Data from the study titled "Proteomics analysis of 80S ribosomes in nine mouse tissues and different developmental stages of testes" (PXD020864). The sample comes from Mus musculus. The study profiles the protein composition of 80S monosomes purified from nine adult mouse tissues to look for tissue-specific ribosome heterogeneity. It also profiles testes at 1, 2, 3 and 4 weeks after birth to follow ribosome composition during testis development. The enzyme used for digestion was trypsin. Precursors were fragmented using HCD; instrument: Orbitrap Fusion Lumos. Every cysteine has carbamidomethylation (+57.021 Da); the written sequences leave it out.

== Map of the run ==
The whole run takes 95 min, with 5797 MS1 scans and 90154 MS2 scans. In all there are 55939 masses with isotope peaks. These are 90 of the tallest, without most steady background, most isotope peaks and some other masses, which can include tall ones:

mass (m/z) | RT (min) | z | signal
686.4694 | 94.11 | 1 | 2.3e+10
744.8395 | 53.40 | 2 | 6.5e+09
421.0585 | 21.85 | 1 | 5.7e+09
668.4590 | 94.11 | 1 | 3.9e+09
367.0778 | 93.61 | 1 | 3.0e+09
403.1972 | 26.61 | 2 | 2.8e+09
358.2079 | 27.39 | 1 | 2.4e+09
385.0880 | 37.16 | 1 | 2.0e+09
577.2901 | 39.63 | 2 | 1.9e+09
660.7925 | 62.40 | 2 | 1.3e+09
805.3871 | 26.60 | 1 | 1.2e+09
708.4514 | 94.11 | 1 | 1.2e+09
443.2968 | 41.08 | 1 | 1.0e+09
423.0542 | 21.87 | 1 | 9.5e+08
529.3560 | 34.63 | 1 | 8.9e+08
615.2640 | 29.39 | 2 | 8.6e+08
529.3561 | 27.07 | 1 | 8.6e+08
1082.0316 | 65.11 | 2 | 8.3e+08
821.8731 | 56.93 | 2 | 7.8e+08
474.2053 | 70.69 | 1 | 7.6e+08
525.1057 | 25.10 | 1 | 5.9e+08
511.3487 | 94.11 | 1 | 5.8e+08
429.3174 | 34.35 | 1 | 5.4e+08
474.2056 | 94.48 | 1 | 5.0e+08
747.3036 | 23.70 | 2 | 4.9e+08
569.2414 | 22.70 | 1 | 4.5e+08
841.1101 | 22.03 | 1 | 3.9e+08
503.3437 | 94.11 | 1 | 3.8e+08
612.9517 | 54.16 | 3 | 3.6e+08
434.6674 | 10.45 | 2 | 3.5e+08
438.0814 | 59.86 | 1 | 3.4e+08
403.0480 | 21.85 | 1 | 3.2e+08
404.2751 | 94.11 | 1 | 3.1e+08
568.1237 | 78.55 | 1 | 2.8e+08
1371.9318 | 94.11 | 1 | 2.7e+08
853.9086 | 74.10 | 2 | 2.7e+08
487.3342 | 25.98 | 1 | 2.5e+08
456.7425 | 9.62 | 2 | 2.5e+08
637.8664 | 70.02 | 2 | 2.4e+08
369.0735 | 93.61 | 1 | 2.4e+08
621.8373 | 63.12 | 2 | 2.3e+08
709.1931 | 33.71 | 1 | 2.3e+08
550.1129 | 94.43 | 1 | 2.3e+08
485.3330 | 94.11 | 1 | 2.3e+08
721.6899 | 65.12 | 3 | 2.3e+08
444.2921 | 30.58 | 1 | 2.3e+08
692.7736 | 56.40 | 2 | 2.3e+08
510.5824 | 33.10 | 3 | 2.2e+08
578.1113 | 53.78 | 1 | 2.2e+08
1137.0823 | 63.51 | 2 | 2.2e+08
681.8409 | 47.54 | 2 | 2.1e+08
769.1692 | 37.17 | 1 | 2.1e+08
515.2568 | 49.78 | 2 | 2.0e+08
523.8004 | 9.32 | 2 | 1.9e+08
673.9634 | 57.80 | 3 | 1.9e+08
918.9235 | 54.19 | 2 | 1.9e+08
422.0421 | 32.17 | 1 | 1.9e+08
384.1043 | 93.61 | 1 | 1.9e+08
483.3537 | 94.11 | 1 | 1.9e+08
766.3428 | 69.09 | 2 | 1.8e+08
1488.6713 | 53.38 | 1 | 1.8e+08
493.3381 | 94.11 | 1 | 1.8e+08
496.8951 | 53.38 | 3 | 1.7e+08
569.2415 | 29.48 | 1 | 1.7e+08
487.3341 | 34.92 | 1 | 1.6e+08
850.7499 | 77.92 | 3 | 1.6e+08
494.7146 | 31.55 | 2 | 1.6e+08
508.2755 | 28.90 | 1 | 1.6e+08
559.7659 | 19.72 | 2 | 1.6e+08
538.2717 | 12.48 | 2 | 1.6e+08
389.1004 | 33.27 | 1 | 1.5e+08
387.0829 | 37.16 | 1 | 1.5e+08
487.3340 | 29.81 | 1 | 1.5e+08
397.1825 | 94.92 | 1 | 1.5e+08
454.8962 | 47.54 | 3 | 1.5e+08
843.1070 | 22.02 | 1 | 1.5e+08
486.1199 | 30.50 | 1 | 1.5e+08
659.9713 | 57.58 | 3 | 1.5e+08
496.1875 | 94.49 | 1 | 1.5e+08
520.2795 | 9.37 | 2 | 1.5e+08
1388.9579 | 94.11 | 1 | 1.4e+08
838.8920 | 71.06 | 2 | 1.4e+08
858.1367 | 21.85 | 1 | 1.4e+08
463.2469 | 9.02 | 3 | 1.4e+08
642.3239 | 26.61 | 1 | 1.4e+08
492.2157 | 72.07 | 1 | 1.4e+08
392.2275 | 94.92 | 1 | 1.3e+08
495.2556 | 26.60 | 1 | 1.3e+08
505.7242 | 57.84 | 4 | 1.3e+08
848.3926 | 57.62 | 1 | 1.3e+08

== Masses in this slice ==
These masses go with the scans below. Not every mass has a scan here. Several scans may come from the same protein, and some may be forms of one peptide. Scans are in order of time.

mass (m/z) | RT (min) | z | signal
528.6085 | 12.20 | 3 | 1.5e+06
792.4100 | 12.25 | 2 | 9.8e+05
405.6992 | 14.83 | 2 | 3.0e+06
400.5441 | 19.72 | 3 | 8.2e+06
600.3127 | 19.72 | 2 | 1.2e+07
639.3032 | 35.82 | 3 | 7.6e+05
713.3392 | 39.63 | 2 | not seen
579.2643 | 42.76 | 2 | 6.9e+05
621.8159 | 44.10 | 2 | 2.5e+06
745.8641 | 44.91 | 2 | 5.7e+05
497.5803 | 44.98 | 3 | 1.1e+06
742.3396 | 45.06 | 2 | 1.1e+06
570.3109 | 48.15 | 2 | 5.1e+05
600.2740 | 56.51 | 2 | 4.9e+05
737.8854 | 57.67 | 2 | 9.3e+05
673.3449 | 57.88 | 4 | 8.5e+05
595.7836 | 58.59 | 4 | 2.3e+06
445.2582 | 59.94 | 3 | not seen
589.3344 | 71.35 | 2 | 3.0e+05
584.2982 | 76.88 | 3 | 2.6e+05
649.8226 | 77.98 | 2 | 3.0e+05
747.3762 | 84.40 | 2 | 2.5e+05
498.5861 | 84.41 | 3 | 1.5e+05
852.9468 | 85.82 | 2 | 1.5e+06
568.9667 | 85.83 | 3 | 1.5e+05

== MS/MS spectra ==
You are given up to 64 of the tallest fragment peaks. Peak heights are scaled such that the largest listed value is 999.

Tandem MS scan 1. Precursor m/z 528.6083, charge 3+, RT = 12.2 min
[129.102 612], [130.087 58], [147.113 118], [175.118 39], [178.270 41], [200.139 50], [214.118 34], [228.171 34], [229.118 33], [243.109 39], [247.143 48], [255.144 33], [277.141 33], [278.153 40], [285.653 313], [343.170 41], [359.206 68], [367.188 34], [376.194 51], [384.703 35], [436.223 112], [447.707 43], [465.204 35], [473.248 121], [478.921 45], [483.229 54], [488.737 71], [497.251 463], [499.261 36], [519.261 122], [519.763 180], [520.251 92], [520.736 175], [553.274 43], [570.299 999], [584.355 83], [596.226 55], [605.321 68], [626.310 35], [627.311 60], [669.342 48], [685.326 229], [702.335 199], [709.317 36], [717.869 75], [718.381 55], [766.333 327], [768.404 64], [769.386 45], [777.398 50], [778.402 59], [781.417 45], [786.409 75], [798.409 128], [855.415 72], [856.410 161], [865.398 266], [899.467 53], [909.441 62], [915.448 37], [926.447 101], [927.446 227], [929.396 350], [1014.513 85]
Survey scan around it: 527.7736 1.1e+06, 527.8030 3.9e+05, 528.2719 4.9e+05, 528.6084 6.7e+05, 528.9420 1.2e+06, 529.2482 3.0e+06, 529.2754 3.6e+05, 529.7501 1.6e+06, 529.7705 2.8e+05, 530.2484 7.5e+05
Fragment assignments: 175.118 y1; 359.206 y3; 473.248 y4; 570.299 y5; 285.653 y5 2+; 685.326 y6; 343.170 y6 2+; 798.409 y7; 899.467 y8; 228.171 b2; 786.409 b7; 1014.513 b9; 255.144 y2-NH3; 553.274 y5-NH3; 277.141 y5-NH3 2+; 768.404 b7-H2O; 769.386 b7-NH3; 384.703 b7-H2O 2+; 499.261 b9-NH3 2+
Top candidate: VKQNQSTLDPNSPR [0.99]

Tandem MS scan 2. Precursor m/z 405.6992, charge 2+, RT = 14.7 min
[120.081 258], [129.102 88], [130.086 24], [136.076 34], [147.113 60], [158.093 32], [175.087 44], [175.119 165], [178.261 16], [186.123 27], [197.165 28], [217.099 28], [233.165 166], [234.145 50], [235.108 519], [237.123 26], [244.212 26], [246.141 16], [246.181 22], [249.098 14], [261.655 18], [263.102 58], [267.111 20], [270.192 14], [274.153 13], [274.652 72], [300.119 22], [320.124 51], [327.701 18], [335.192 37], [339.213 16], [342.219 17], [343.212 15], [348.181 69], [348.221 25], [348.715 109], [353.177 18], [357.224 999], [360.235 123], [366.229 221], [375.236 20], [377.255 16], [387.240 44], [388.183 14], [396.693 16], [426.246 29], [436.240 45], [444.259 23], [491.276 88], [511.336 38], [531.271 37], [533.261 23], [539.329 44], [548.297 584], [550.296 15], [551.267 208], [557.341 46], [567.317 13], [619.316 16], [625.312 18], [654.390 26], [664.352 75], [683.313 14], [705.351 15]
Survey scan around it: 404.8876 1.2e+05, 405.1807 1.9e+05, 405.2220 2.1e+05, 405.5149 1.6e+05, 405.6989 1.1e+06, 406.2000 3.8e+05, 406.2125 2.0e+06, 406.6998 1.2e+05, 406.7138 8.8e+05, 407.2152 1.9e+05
Fragment assignments: 175.119 y1; 360.235 y3; 491.276 y4; 246.141 y4 2+; 548.297 y5; 274.652 y5 2+; 263.102 b2; 320.124 b3; 158.093 y1-NH3; 343.212 y3-NH3; 531.271 y5-NH3; 235.108 a2; 396.693 parent-H2O 2+; 186.123 internal GK; 120.081 Imm-F
Top candidate: DFGMGKR [0.98]
Probably mixed in: FIDTTSK/2 at m/z 406.21, with 147.113 y1; 234.145 y2; 335.192 y3; 436.240 y4; 551.267 y5; 664.352 y6

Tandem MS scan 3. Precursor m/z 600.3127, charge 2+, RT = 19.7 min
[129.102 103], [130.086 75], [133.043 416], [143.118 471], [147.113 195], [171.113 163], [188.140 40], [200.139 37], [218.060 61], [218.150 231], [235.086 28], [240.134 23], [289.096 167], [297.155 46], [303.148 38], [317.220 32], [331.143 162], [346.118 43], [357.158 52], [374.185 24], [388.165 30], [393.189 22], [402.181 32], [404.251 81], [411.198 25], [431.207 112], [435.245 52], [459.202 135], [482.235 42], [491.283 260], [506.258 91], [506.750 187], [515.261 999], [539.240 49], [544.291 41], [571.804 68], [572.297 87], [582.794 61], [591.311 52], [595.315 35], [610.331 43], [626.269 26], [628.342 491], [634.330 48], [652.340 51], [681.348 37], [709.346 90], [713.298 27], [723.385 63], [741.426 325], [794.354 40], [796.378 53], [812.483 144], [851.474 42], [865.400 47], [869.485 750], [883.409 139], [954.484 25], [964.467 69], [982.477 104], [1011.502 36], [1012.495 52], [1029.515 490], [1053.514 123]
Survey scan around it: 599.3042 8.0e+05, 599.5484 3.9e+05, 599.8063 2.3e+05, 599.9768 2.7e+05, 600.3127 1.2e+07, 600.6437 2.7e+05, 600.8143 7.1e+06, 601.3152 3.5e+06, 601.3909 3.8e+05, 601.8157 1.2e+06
Fragment assignments: 147.113 y1; 218.150 y2; 317.220 y3; 404.251 y4; 491.283 y5; 628.342 y6; 741.426 y7; 869.485 y9; 435.245 y9 2+; 1029.515 y10; 515.261 y10 2+; 571.804 y11 2+; 171.113 b2; 331.143 b3; 388.165 b4; 459.202 b5; 709.346 b7; 796.378 b8; 883.409 b9; 982.477 b10; 1053.514 b11; 129.102 y1-H2O; 130.086 y1-NH3; 200.139 y2-H2O; 610.331 y6-H2O; 851.474 y9-H2O; 1011.502 y10-H2O; 1012.495 y10-NH3; 506.258 y10-H2O 2+; 506.750 y10-NH3 2+; 865.400 b9-H2O; 964.467 b10-H2O; 143.118 a2; 303.148 a3; 431.207 a5; 681.348 a7; 954.484 a10; 591.311 parent-H2O 2+; 218.060 internal CG; 289.096 internal CGA; 402.181 internal LCGA; 411.198 internal HSSV; 133.043 Imm-C(cam)
Top candidate: GLCGAIHSSVAK [0.99]

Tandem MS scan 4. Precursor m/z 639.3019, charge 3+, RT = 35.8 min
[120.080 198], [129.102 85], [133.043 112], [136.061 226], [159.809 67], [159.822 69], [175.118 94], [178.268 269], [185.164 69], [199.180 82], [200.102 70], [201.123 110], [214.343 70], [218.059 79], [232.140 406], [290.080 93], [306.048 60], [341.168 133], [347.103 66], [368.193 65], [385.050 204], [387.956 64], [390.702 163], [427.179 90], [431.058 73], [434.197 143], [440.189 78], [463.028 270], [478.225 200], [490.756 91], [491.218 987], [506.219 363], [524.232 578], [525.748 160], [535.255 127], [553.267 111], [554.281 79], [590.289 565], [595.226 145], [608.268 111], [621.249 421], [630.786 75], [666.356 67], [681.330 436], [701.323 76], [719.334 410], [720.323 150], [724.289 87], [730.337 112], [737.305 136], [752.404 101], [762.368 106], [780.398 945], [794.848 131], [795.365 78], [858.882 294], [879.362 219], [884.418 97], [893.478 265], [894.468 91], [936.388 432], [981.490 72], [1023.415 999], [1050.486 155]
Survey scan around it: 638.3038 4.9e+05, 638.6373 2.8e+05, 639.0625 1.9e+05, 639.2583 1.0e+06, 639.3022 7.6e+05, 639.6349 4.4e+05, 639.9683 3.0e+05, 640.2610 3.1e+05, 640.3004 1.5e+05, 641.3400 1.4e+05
Fragment assignments: 175.118 y1; 232.140 y2; 434.197 y4; 491.218 y5; 590.289 y6; 719.334 y7; 879.362 y8; 936.388 y9; 1023.415 y10; 440.189 b5; 553.267 b6; 681.330 b7; 341.168 b7 2+; 780.398 b8; 390.702 b8 2+; 893.478 b9; 490.756 b10 2+; 701.323 y7-H2O; 730.337 y14-NH3 2+; 535.255 b6-H2O; 752.404 a8; 201.123 internal IS; 218.059 internal GC; 290.080 internal CE; 347.103 internal GCE; 133.043 Imm-C(cam)
Top candidate: GGSHTIQVISGCEVGSDGR [0.99]

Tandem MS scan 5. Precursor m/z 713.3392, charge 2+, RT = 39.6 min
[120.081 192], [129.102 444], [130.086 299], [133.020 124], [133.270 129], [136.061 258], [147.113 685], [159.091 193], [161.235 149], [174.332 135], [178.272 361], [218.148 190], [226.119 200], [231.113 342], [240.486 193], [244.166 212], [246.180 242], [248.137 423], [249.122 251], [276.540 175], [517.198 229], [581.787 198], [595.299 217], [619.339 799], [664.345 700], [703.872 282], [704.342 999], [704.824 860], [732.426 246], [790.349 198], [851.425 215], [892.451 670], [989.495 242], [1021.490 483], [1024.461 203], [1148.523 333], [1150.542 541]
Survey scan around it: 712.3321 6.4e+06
Fragment assignments: 147.113 y1; 246.180 y2; 619.339 y6; 732.426 y7; 892.451 y8; 1021.490 y9; 1150.542 y10; 129.102 y1-H2O; 130.086 y1-NH3; 517.198 b4-NH3; 248.137 a2; 704.342 parent-H2O 2+; 704.824 parent-NH3 2+; 120.081 Imm-F
Top candidate: QFEECISQSAVK [0.98]

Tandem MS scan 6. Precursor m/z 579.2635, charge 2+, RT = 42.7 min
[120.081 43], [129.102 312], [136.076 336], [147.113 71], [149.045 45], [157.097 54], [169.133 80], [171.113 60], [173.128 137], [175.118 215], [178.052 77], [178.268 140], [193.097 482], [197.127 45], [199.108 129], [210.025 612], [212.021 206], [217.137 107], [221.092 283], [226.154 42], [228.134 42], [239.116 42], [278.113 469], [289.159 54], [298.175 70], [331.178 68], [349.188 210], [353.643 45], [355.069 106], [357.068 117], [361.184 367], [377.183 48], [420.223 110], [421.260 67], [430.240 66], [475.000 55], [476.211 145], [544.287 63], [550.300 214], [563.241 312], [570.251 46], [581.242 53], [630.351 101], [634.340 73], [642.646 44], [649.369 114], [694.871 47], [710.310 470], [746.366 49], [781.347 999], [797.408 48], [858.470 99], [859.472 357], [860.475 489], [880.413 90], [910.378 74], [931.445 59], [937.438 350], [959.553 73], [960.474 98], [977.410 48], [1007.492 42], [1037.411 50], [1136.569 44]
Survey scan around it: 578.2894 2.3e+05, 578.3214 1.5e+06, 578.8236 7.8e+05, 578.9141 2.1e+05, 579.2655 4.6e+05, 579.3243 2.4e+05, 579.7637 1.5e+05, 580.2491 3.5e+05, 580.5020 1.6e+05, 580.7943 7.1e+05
Fragment assignments: 175.118 y1; 361.184 y3; 476.211 y4; 563.241 y5; 710.310 y6; 781.347 y7; 880.413 y8; 937.438 y9; 221.092 b2; 278.113 b3; 377.183 b4; 193.097 a2; 349.188 a4; 570.251 parent-H2O 2+; 129.102 internal GV-CO; 157.097 internal GV; 171.113 internal VA; 228.134 internal GVA; 120.081 Imm-F; 136.076 Imm-Y
Top candidate: GYGVAFSN[Deamidated]GER [0.99]

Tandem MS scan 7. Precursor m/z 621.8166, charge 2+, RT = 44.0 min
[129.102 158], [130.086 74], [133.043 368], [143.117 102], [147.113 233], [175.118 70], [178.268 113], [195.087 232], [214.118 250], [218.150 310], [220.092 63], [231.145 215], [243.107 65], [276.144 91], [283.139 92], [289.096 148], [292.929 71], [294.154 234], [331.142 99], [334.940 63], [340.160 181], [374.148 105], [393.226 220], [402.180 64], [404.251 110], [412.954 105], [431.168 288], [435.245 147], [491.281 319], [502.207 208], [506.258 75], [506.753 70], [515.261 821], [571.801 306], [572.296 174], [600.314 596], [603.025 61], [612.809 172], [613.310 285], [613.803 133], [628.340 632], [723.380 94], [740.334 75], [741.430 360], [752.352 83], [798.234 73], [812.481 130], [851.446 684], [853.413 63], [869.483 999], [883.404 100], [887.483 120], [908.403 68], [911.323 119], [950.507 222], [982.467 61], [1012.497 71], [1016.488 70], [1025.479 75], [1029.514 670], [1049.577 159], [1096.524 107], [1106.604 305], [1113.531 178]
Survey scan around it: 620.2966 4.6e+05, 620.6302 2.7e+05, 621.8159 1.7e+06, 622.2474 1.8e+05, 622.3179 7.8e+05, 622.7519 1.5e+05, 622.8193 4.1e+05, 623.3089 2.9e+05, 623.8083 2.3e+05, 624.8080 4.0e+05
Against scan 3, the neutral mass is about 43.01 Da heavier. Recurring here: that scan's y5, y6, y7, y9, y9 2+, y10, y10 2+ and y11 2+. Moved by the same mass: scan 3's b2 to 214.118, b3 to 374.148, b4 to 431.168, b5 to 502.207, b7 to 752.352.
Fragment assignments: 147.113 y1; 218.150 y2; 404.251 y4; 491.281 y5; 628.340 y6; 741.430 y7; 869.483 y9; 435.245 y9 2+; 1029.514 y10; 515.261 y10 2+; 571.801 y11 2+; 214.118 b2; 374.148 b3; 431.168 b4; 502.207 b5; 752.352 b7; 1025.479 b10; 1096.524 b11; 129.102 y1-H2O; 130.086 y1-NH3; 1012.497 y10-NH3; 506.258 y10-H2O 2+; 506.753 y10-NH3 2+; 908.403 b9-H2O; 612.809 parent-H2O 2+; 289.096 internal CGA; 331.142 internal LCG; 402.180 internal LCGA; 133.043 Imm-C(cam)
Top candidate: [Carbamyl]-GLCGAIHSSVAK [0.80]

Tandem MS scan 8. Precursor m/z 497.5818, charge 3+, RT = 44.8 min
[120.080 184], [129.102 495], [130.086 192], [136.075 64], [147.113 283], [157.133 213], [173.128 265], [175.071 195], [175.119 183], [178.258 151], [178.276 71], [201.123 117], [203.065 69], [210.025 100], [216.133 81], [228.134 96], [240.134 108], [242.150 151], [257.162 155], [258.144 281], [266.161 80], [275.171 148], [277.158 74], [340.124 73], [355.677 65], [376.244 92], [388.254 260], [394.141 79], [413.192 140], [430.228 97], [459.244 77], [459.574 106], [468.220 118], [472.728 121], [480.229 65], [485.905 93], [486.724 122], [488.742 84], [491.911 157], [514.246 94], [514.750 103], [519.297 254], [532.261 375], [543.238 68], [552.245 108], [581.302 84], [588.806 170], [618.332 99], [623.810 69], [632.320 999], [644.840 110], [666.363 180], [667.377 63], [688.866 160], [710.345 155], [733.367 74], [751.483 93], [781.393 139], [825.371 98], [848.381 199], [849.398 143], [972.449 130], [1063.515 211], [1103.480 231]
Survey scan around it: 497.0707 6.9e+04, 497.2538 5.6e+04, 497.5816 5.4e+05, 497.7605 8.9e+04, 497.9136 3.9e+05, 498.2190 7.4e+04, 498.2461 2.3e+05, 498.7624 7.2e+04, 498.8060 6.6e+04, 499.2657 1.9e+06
Fragment assignments: 147.113 y1; 275.171 y2; 388.254 y3; 519.297 y4; 666.363 y5; 781.393 y6; 644.840 y10 2+; 430.228 y10 3+; 203.065 b2; 340.124 b3; 468.220 b4; 581.302 b5; 710.345 b6; 355.677 b6 2+; 825.371 b7; 413.192 b7 2+; 972.449 b8; 486.724 b8 2+; 1103.480 b9; 552.245 b9 2+; 129.102 y1-H2O; 130.086 y1-NH3; 257.162 y2-H2O; 258.144 y2-NH3; 543.238 b9-H2O 2+; 175.071 a2; 491.911 parent-NH3 3+; 394.141 internal DFM; 120.080 Imm-F
Top candidate: DSHKLEDFMIQK [0.99]

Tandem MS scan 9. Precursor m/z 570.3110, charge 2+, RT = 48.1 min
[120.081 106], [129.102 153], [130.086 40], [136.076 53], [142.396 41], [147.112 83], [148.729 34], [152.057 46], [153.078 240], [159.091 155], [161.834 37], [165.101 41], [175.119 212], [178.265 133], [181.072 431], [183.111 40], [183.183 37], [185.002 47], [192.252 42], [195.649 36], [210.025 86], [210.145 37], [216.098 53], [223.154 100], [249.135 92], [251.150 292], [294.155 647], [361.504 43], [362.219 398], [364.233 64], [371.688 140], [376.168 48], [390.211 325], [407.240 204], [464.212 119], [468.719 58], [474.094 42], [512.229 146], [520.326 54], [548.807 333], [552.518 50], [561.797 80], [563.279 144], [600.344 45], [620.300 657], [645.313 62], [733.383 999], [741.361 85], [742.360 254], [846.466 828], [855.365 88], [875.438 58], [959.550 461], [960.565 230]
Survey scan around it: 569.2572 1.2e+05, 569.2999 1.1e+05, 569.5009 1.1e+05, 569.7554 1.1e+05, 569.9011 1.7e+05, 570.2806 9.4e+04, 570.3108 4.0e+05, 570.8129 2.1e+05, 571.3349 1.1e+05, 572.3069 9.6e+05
Fragment assignments: 175.119 y1; 464.212 y4; 563.279 y5; 620.300 y6; 733.383 y7; 846.466 y8; 959.550 y9; 181.072 b1; 294.155 b2; 407.240 b3; 520.326 b4; 153.078 a1; 561.797 parent-NH3 2+
Top candidate: [Carbamyl]-HLIIGVSSDR [0.90]

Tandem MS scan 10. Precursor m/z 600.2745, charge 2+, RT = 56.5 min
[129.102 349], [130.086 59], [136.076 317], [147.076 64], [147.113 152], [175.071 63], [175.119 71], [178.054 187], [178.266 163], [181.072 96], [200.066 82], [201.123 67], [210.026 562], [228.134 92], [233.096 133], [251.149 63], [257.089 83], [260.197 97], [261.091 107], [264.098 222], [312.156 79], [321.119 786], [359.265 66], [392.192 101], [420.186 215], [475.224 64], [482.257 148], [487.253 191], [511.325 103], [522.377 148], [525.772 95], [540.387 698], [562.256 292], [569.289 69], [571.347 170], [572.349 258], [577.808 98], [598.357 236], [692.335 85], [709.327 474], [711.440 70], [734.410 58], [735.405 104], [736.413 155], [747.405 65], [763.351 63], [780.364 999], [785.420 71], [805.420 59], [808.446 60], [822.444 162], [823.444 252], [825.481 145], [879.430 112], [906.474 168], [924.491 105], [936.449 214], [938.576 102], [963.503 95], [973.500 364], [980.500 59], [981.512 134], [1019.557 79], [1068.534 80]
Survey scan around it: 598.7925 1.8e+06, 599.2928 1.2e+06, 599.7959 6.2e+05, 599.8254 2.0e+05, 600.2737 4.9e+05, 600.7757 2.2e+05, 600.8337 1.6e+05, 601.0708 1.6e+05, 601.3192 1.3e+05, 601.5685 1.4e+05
Fragment assignments: 175.119 y1; 475.224 y4; 562.256 y5; 709.327 y6; 780.364 y7; 879.430 y8; 936.449 y9; 264.098 b2; 321.119 b3; 420.186 b4; 392.192 a4; 228.134 internal GVA; 136.076 Imm-Y
Top candidate: [Carbamyl]-GYGVAFSNGER [0.85]

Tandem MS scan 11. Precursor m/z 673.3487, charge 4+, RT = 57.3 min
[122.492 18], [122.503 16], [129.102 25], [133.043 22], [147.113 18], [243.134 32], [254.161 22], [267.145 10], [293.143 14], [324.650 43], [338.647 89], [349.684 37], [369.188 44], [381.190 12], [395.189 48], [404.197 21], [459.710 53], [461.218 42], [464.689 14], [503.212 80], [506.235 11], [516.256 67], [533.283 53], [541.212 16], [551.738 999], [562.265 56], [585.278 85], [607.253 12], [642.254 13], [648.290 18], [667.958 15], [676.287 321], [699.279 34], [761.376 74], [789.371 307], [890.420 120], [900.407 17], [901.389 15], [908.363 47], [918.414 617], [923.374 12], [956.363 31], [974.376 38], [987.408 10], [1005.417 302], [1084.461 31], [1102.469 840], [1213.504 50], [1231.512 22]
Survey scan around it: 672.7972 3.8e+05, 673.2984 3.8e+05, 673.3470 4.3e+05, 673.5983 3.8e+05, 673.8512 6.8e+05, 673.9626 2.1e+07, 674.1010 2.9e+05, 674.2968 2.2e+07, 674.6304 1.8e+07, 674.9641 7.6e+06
Fragment assignments: none
Top candidate: none found

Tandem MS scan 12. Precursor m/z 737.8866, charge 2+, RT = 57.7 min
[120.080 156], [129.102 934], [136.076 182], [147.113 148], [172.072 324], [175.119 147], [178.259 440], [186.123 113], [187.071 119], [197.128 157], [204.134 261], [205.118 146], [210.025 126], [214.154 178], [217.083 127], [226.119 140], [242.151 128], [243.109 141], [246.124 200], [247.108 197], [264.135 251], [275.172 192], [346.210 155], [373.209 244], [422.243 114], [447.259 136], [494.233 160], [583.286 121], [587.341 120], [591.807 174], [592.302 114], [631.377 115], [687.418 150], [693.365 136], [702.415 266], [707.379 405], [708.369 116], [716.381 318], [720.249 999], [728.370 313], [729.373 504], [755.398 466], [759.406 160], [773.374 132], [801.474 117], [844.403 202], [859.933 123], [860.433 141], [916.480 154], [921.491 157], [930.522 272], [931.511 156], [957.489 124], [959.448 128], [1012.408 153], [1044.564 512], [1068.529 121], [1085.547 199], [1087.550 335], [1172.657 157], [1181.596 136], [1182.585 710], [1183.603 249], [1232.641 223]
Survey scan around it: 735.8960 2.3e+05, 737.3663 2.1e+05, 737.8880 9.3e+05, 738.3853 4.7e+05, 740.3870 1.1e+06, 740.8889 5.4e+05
Fragment assignments: 147.113 y1; 204.134 y2; 275.172 y3; 346.210 y4; 447.259 y5; 631.377 y7; 702.415 y8; 801.474 y9; 930.522 y10; 1044.564 y11; 1172.657 y12; 172.072 b1; 773.374 b6; 844.403 b7; 129.102 y1-H2O; 186.123 y2-H2O; 1182.585 b11-H2O; 591.807 b11-H2O 2+; 592.302 b11-NH3 2+; 729.373 parent-NH3 2+; 242.151 internal VAA
Top candidate: [Carbamyl]-QMKNEVAALTAAGK [0.90]

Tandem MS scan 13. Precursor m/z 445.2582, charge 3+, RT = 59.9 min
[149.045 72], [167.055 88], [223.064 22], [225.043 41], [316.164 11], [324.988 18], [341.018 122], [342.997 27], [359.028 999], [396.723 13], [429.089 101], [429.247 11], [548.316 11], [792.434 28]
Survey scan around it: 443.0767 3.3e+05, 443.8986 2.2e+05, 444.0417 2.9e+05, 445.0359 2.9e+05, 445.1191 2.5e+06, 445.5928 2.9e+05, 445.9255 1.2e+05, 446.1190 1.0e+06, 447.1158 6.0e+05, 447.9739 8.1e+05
Fragment assignments: 548.316 y5; 792.434 y7; 396.723 y7 2+; 429.247 b4
Top candidate: IPAFLPFSTGKR [0.90]

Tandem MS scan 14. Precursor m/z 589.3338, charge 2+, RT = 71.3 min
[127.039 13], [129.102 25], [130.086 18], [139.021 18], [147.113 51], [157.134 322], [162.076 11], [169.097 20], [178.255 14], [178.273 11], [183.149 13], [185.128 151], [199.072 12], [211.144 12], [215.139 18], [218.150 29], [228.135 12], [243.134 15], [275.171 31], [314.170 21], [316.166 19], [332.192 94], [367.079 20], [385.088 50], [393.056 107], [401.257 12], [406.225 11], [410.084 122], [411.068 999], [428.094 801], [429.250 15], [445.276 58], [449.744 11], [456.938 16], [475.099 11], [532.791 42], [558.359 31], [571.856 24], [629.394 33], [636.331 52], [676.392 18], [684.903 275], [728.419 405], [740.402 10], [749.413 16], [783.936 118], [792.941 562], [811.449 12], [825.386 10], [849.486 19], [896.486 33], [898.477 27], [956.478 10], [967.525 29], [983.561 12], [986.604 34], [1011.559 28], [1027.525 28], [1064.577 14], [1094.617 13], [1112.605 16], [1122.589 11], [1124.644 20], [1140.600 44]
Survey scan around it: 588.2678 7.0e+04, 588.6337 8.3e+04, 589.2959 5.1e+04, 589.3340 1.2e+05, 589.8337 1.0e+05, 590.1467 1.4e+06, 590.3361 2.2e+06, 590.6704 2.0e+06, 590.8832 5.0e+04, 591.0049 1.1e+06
Fragment assignments: 147.113 y1; 636.331 y6; 749.413 y7; 896.486 y8; 967.525 y9; 1064.577 y10; 532.791 y10 2+; 211.144 b2; 429.250 b4; 129.102 y1-H2O; 130.086 y1-NH3; 183.149 a2; 401.257 a4
Top candidate: IPAFLPFSTGK [0.90]

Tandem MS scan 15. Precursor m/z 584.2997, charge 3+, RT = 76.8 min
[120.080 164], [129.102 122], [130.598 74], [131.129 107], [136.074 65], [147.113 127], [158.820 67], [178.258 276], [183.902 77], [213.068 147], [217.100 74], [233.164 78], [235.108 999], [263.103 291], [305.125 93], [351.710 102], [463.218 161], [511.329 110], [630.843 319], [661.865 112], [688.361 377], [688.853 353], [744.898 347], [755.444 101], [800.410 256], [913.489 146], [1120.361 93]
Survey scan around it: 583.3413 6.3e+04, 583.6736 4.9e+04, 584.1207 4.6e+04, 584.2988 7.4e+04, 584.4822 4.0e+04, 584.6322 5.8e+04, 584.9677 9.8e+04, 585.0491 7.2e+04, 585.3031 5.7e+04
Fragment assignments: 147.113 y1; 800.410 y6; 913.489 y7; 630.843 y10 2+; 688.361 y11 2+; 744.898 y12 2+; 263.103 b2; 129.102 y1-H2O; 235.108 a2; 463.218 internal FIDS; 120.080 Imm-F
Top candidate: DFIDSFLIHMQKEK [0.90]

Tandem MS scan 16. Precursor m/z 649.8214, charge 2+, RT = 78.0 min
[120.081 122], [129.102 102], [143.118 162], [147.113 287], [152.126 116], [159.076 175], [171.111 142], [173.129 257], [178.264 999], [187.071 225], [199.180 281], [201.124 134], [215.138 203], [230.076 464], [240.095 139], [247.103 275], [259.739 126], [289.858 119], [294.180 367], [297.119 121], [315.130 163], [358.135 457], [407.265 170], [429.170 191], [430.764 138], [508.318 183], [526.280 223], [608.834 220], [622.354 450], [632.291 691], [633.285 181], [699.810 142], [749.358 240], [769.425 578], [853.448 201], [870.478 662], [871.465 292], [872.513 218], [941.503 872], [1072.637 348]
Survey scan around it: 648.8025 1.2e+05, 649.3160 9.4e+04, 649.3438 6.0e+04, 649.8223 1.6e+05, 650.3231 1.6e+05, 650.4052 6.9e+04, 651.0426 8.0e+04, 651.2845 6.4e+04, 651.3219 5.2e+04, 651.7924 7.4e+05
Fragment assignments: 147.113 y1; 294.180 y2; 407.265 y3; 508.318 y4; 622.354 y5; 769.425 y6; 870.478 y7; 941.503 y8; 230.076 b2; 358.135 b3; 429.170 b4; 129.102 y1-H2O; 853.448 y7-NH3; 526.280 y9-H2O 2+; 215.138 internal TL; 120.081 Imm-F
Top candidate: [Carbamyl]-GEQATFNTLFK [0.90]

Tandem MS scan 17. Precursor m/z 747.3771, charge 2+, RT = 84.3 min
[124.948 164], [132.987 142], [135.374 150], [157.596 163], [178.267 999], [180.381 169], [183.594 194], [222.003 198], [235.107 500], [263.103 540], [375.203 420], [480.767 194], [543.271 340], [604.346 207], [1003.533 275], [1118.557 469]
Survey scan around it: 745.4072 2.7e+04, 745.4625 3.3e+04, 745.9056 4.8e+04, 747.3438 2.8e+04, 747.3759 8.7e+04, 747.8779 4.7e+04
Fragment assignments: 543.271 y4; 1003.533 y8; 1118.557 y9; 263.103 b2; 235.107 a2
Top candidate: DFIDSFLIHMQK [0.90]

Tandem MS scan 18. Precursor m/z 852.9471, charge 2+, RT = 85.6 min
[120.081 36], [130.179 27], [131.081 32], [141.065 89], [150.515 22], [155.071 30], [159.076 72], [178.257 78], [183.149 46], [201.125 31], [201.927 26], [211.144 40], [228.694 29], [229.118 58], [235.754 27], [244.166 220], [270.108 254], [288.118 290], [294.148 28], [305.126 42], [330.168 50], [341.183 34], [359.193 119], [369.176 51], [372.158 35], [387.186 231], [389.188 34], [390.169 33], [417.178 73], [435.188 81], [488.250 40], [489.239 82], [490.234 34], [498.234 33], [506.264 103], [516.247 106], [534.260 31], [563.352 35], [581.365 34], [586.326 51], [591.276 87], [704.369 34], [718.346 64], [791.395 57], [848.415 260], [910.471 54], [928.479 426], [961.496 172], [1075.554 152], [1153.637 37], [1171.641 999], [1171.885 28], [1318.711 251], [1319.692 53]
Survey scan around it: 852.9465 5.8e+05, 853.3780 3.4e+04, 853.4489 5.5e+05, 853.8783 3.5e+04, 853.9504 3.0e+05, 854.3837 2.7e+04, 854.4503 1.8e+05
Fragment assignments: 244.166 y2; 359.193 y3; 591.276 y5; 704.369 y6; 791.395 y7; 848.415 y8; 961.496 y9; 1171.641 y11; 586.326 y11 2+; 1318.711 y12; 159.076 b2; 288.118 b3; 387.186 b4; 534.260 b5; 341.183 y3-H2O; 1153.637 y11-H2O; 141.065 b2-H2O; 270.108 b3-H2O; 369.176 b4-H2O; 516.247 b5-H2O; 131.081 a2; 506.264 a5; 183.149 internal PI-CO; 201.125 internal SL; 211.144 internal PI; 229.118 internal EV; 330.168 internal TEV; 389.188 internal GSLM; 581.365 internal PILGSL; 120.081 Imm-F
Top candidate: GTEVFPILGSLMTDPK [0.98]

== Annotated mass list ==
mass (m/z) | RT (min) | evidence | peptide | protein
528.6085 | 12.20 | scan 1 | VKQNQSTLDPNSPR | Cyp2a12
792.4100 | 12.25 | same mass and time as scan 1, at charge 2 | VKQNQSTLDPNSPR | Cyp2a12
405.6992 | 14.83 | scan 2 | DFGMGKR | Cyp2a12 (or a close relative)
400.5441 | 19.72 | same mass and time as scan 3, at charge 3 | GLCGAIHSSVAK | Atp5f1c
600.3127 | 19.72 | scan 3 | GLCGAIHSSVAK | Atp5f1c
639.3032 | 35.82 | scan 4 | GGSHTIQVISGCEVGSDGR | H2-K1
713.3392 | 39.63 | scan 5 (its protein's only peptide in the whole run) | QFEECISQSAVK | Mfn2 (rests on one peptide)
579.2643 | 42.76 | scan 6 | GYGVAFSN[Deamidated]GER | Cyp2a12
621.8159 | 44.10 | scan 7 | [Carbamyl]-GLCGAIHSSVAK (uncertain) | Atp5f1c, if the peptide is right
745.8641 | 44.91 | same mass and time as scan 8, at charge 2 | DSHKLEDFMIQK | Cyp2a12
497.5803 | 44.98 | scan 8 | DSHKLEDFMIQK | Cyp2a12
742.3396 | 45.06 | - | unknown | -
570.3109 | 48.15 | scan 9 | [Carbamyl]-HLIIGVSSDR | Atp5f1c
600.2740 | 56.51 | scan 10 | [Carbamyl]-GYGVAFSNGER | Cyp2a12
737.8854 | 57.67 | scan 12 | [Carbamyl]-QMKNEVAALTAAGK | Atp5f1c
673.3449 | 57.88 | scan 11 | unknown | -
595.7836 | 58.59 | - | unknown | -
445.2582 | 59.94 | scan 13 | IPAFLPFSTGKR | Cyp2a12
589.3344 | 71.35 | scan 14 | IPAFLPFSTGK | Cyp2a12
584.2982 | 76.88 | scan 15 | DFIDSFLIHMQKEK | Cyp2a12
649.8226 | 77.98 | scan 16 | [Carbamyl]-GEQATFNTLFK | Cyp2a12
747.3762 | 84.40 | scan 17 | DFIDSFLIHMQK | Cyp2a12
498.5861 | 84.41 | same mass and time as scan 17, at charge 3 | DFIDSFLIHMQK | Cyp2a12
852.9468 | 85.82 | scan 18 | GTEVFPILGSLMTDPK | Cyp2a12
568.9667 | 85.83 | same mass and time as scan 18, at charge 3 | GTEVFPILGSLMTDPK | Cyp2a12

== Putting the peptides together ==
- Scans 1, 2, 6, 8, 10, 13, 14, 15, 16, 17 and 18: 10 peptides of Cytochrome P450 2A12 (Cyp2a12, P56593). These scans cover residues 101-122, 136-142, 239-278, 386-401 and 424-435 of its 492 residues. 1 of the peptides could also come from a close relative.
- Scans 3, 9 and 12: 3 peptides of ATP synthase F(1) complex subunit gamma, mitochondrial (Atp5f1c, Q91VR2). These scans cover residues 91-126 of its 298 residues. Scan 7 may belong here too.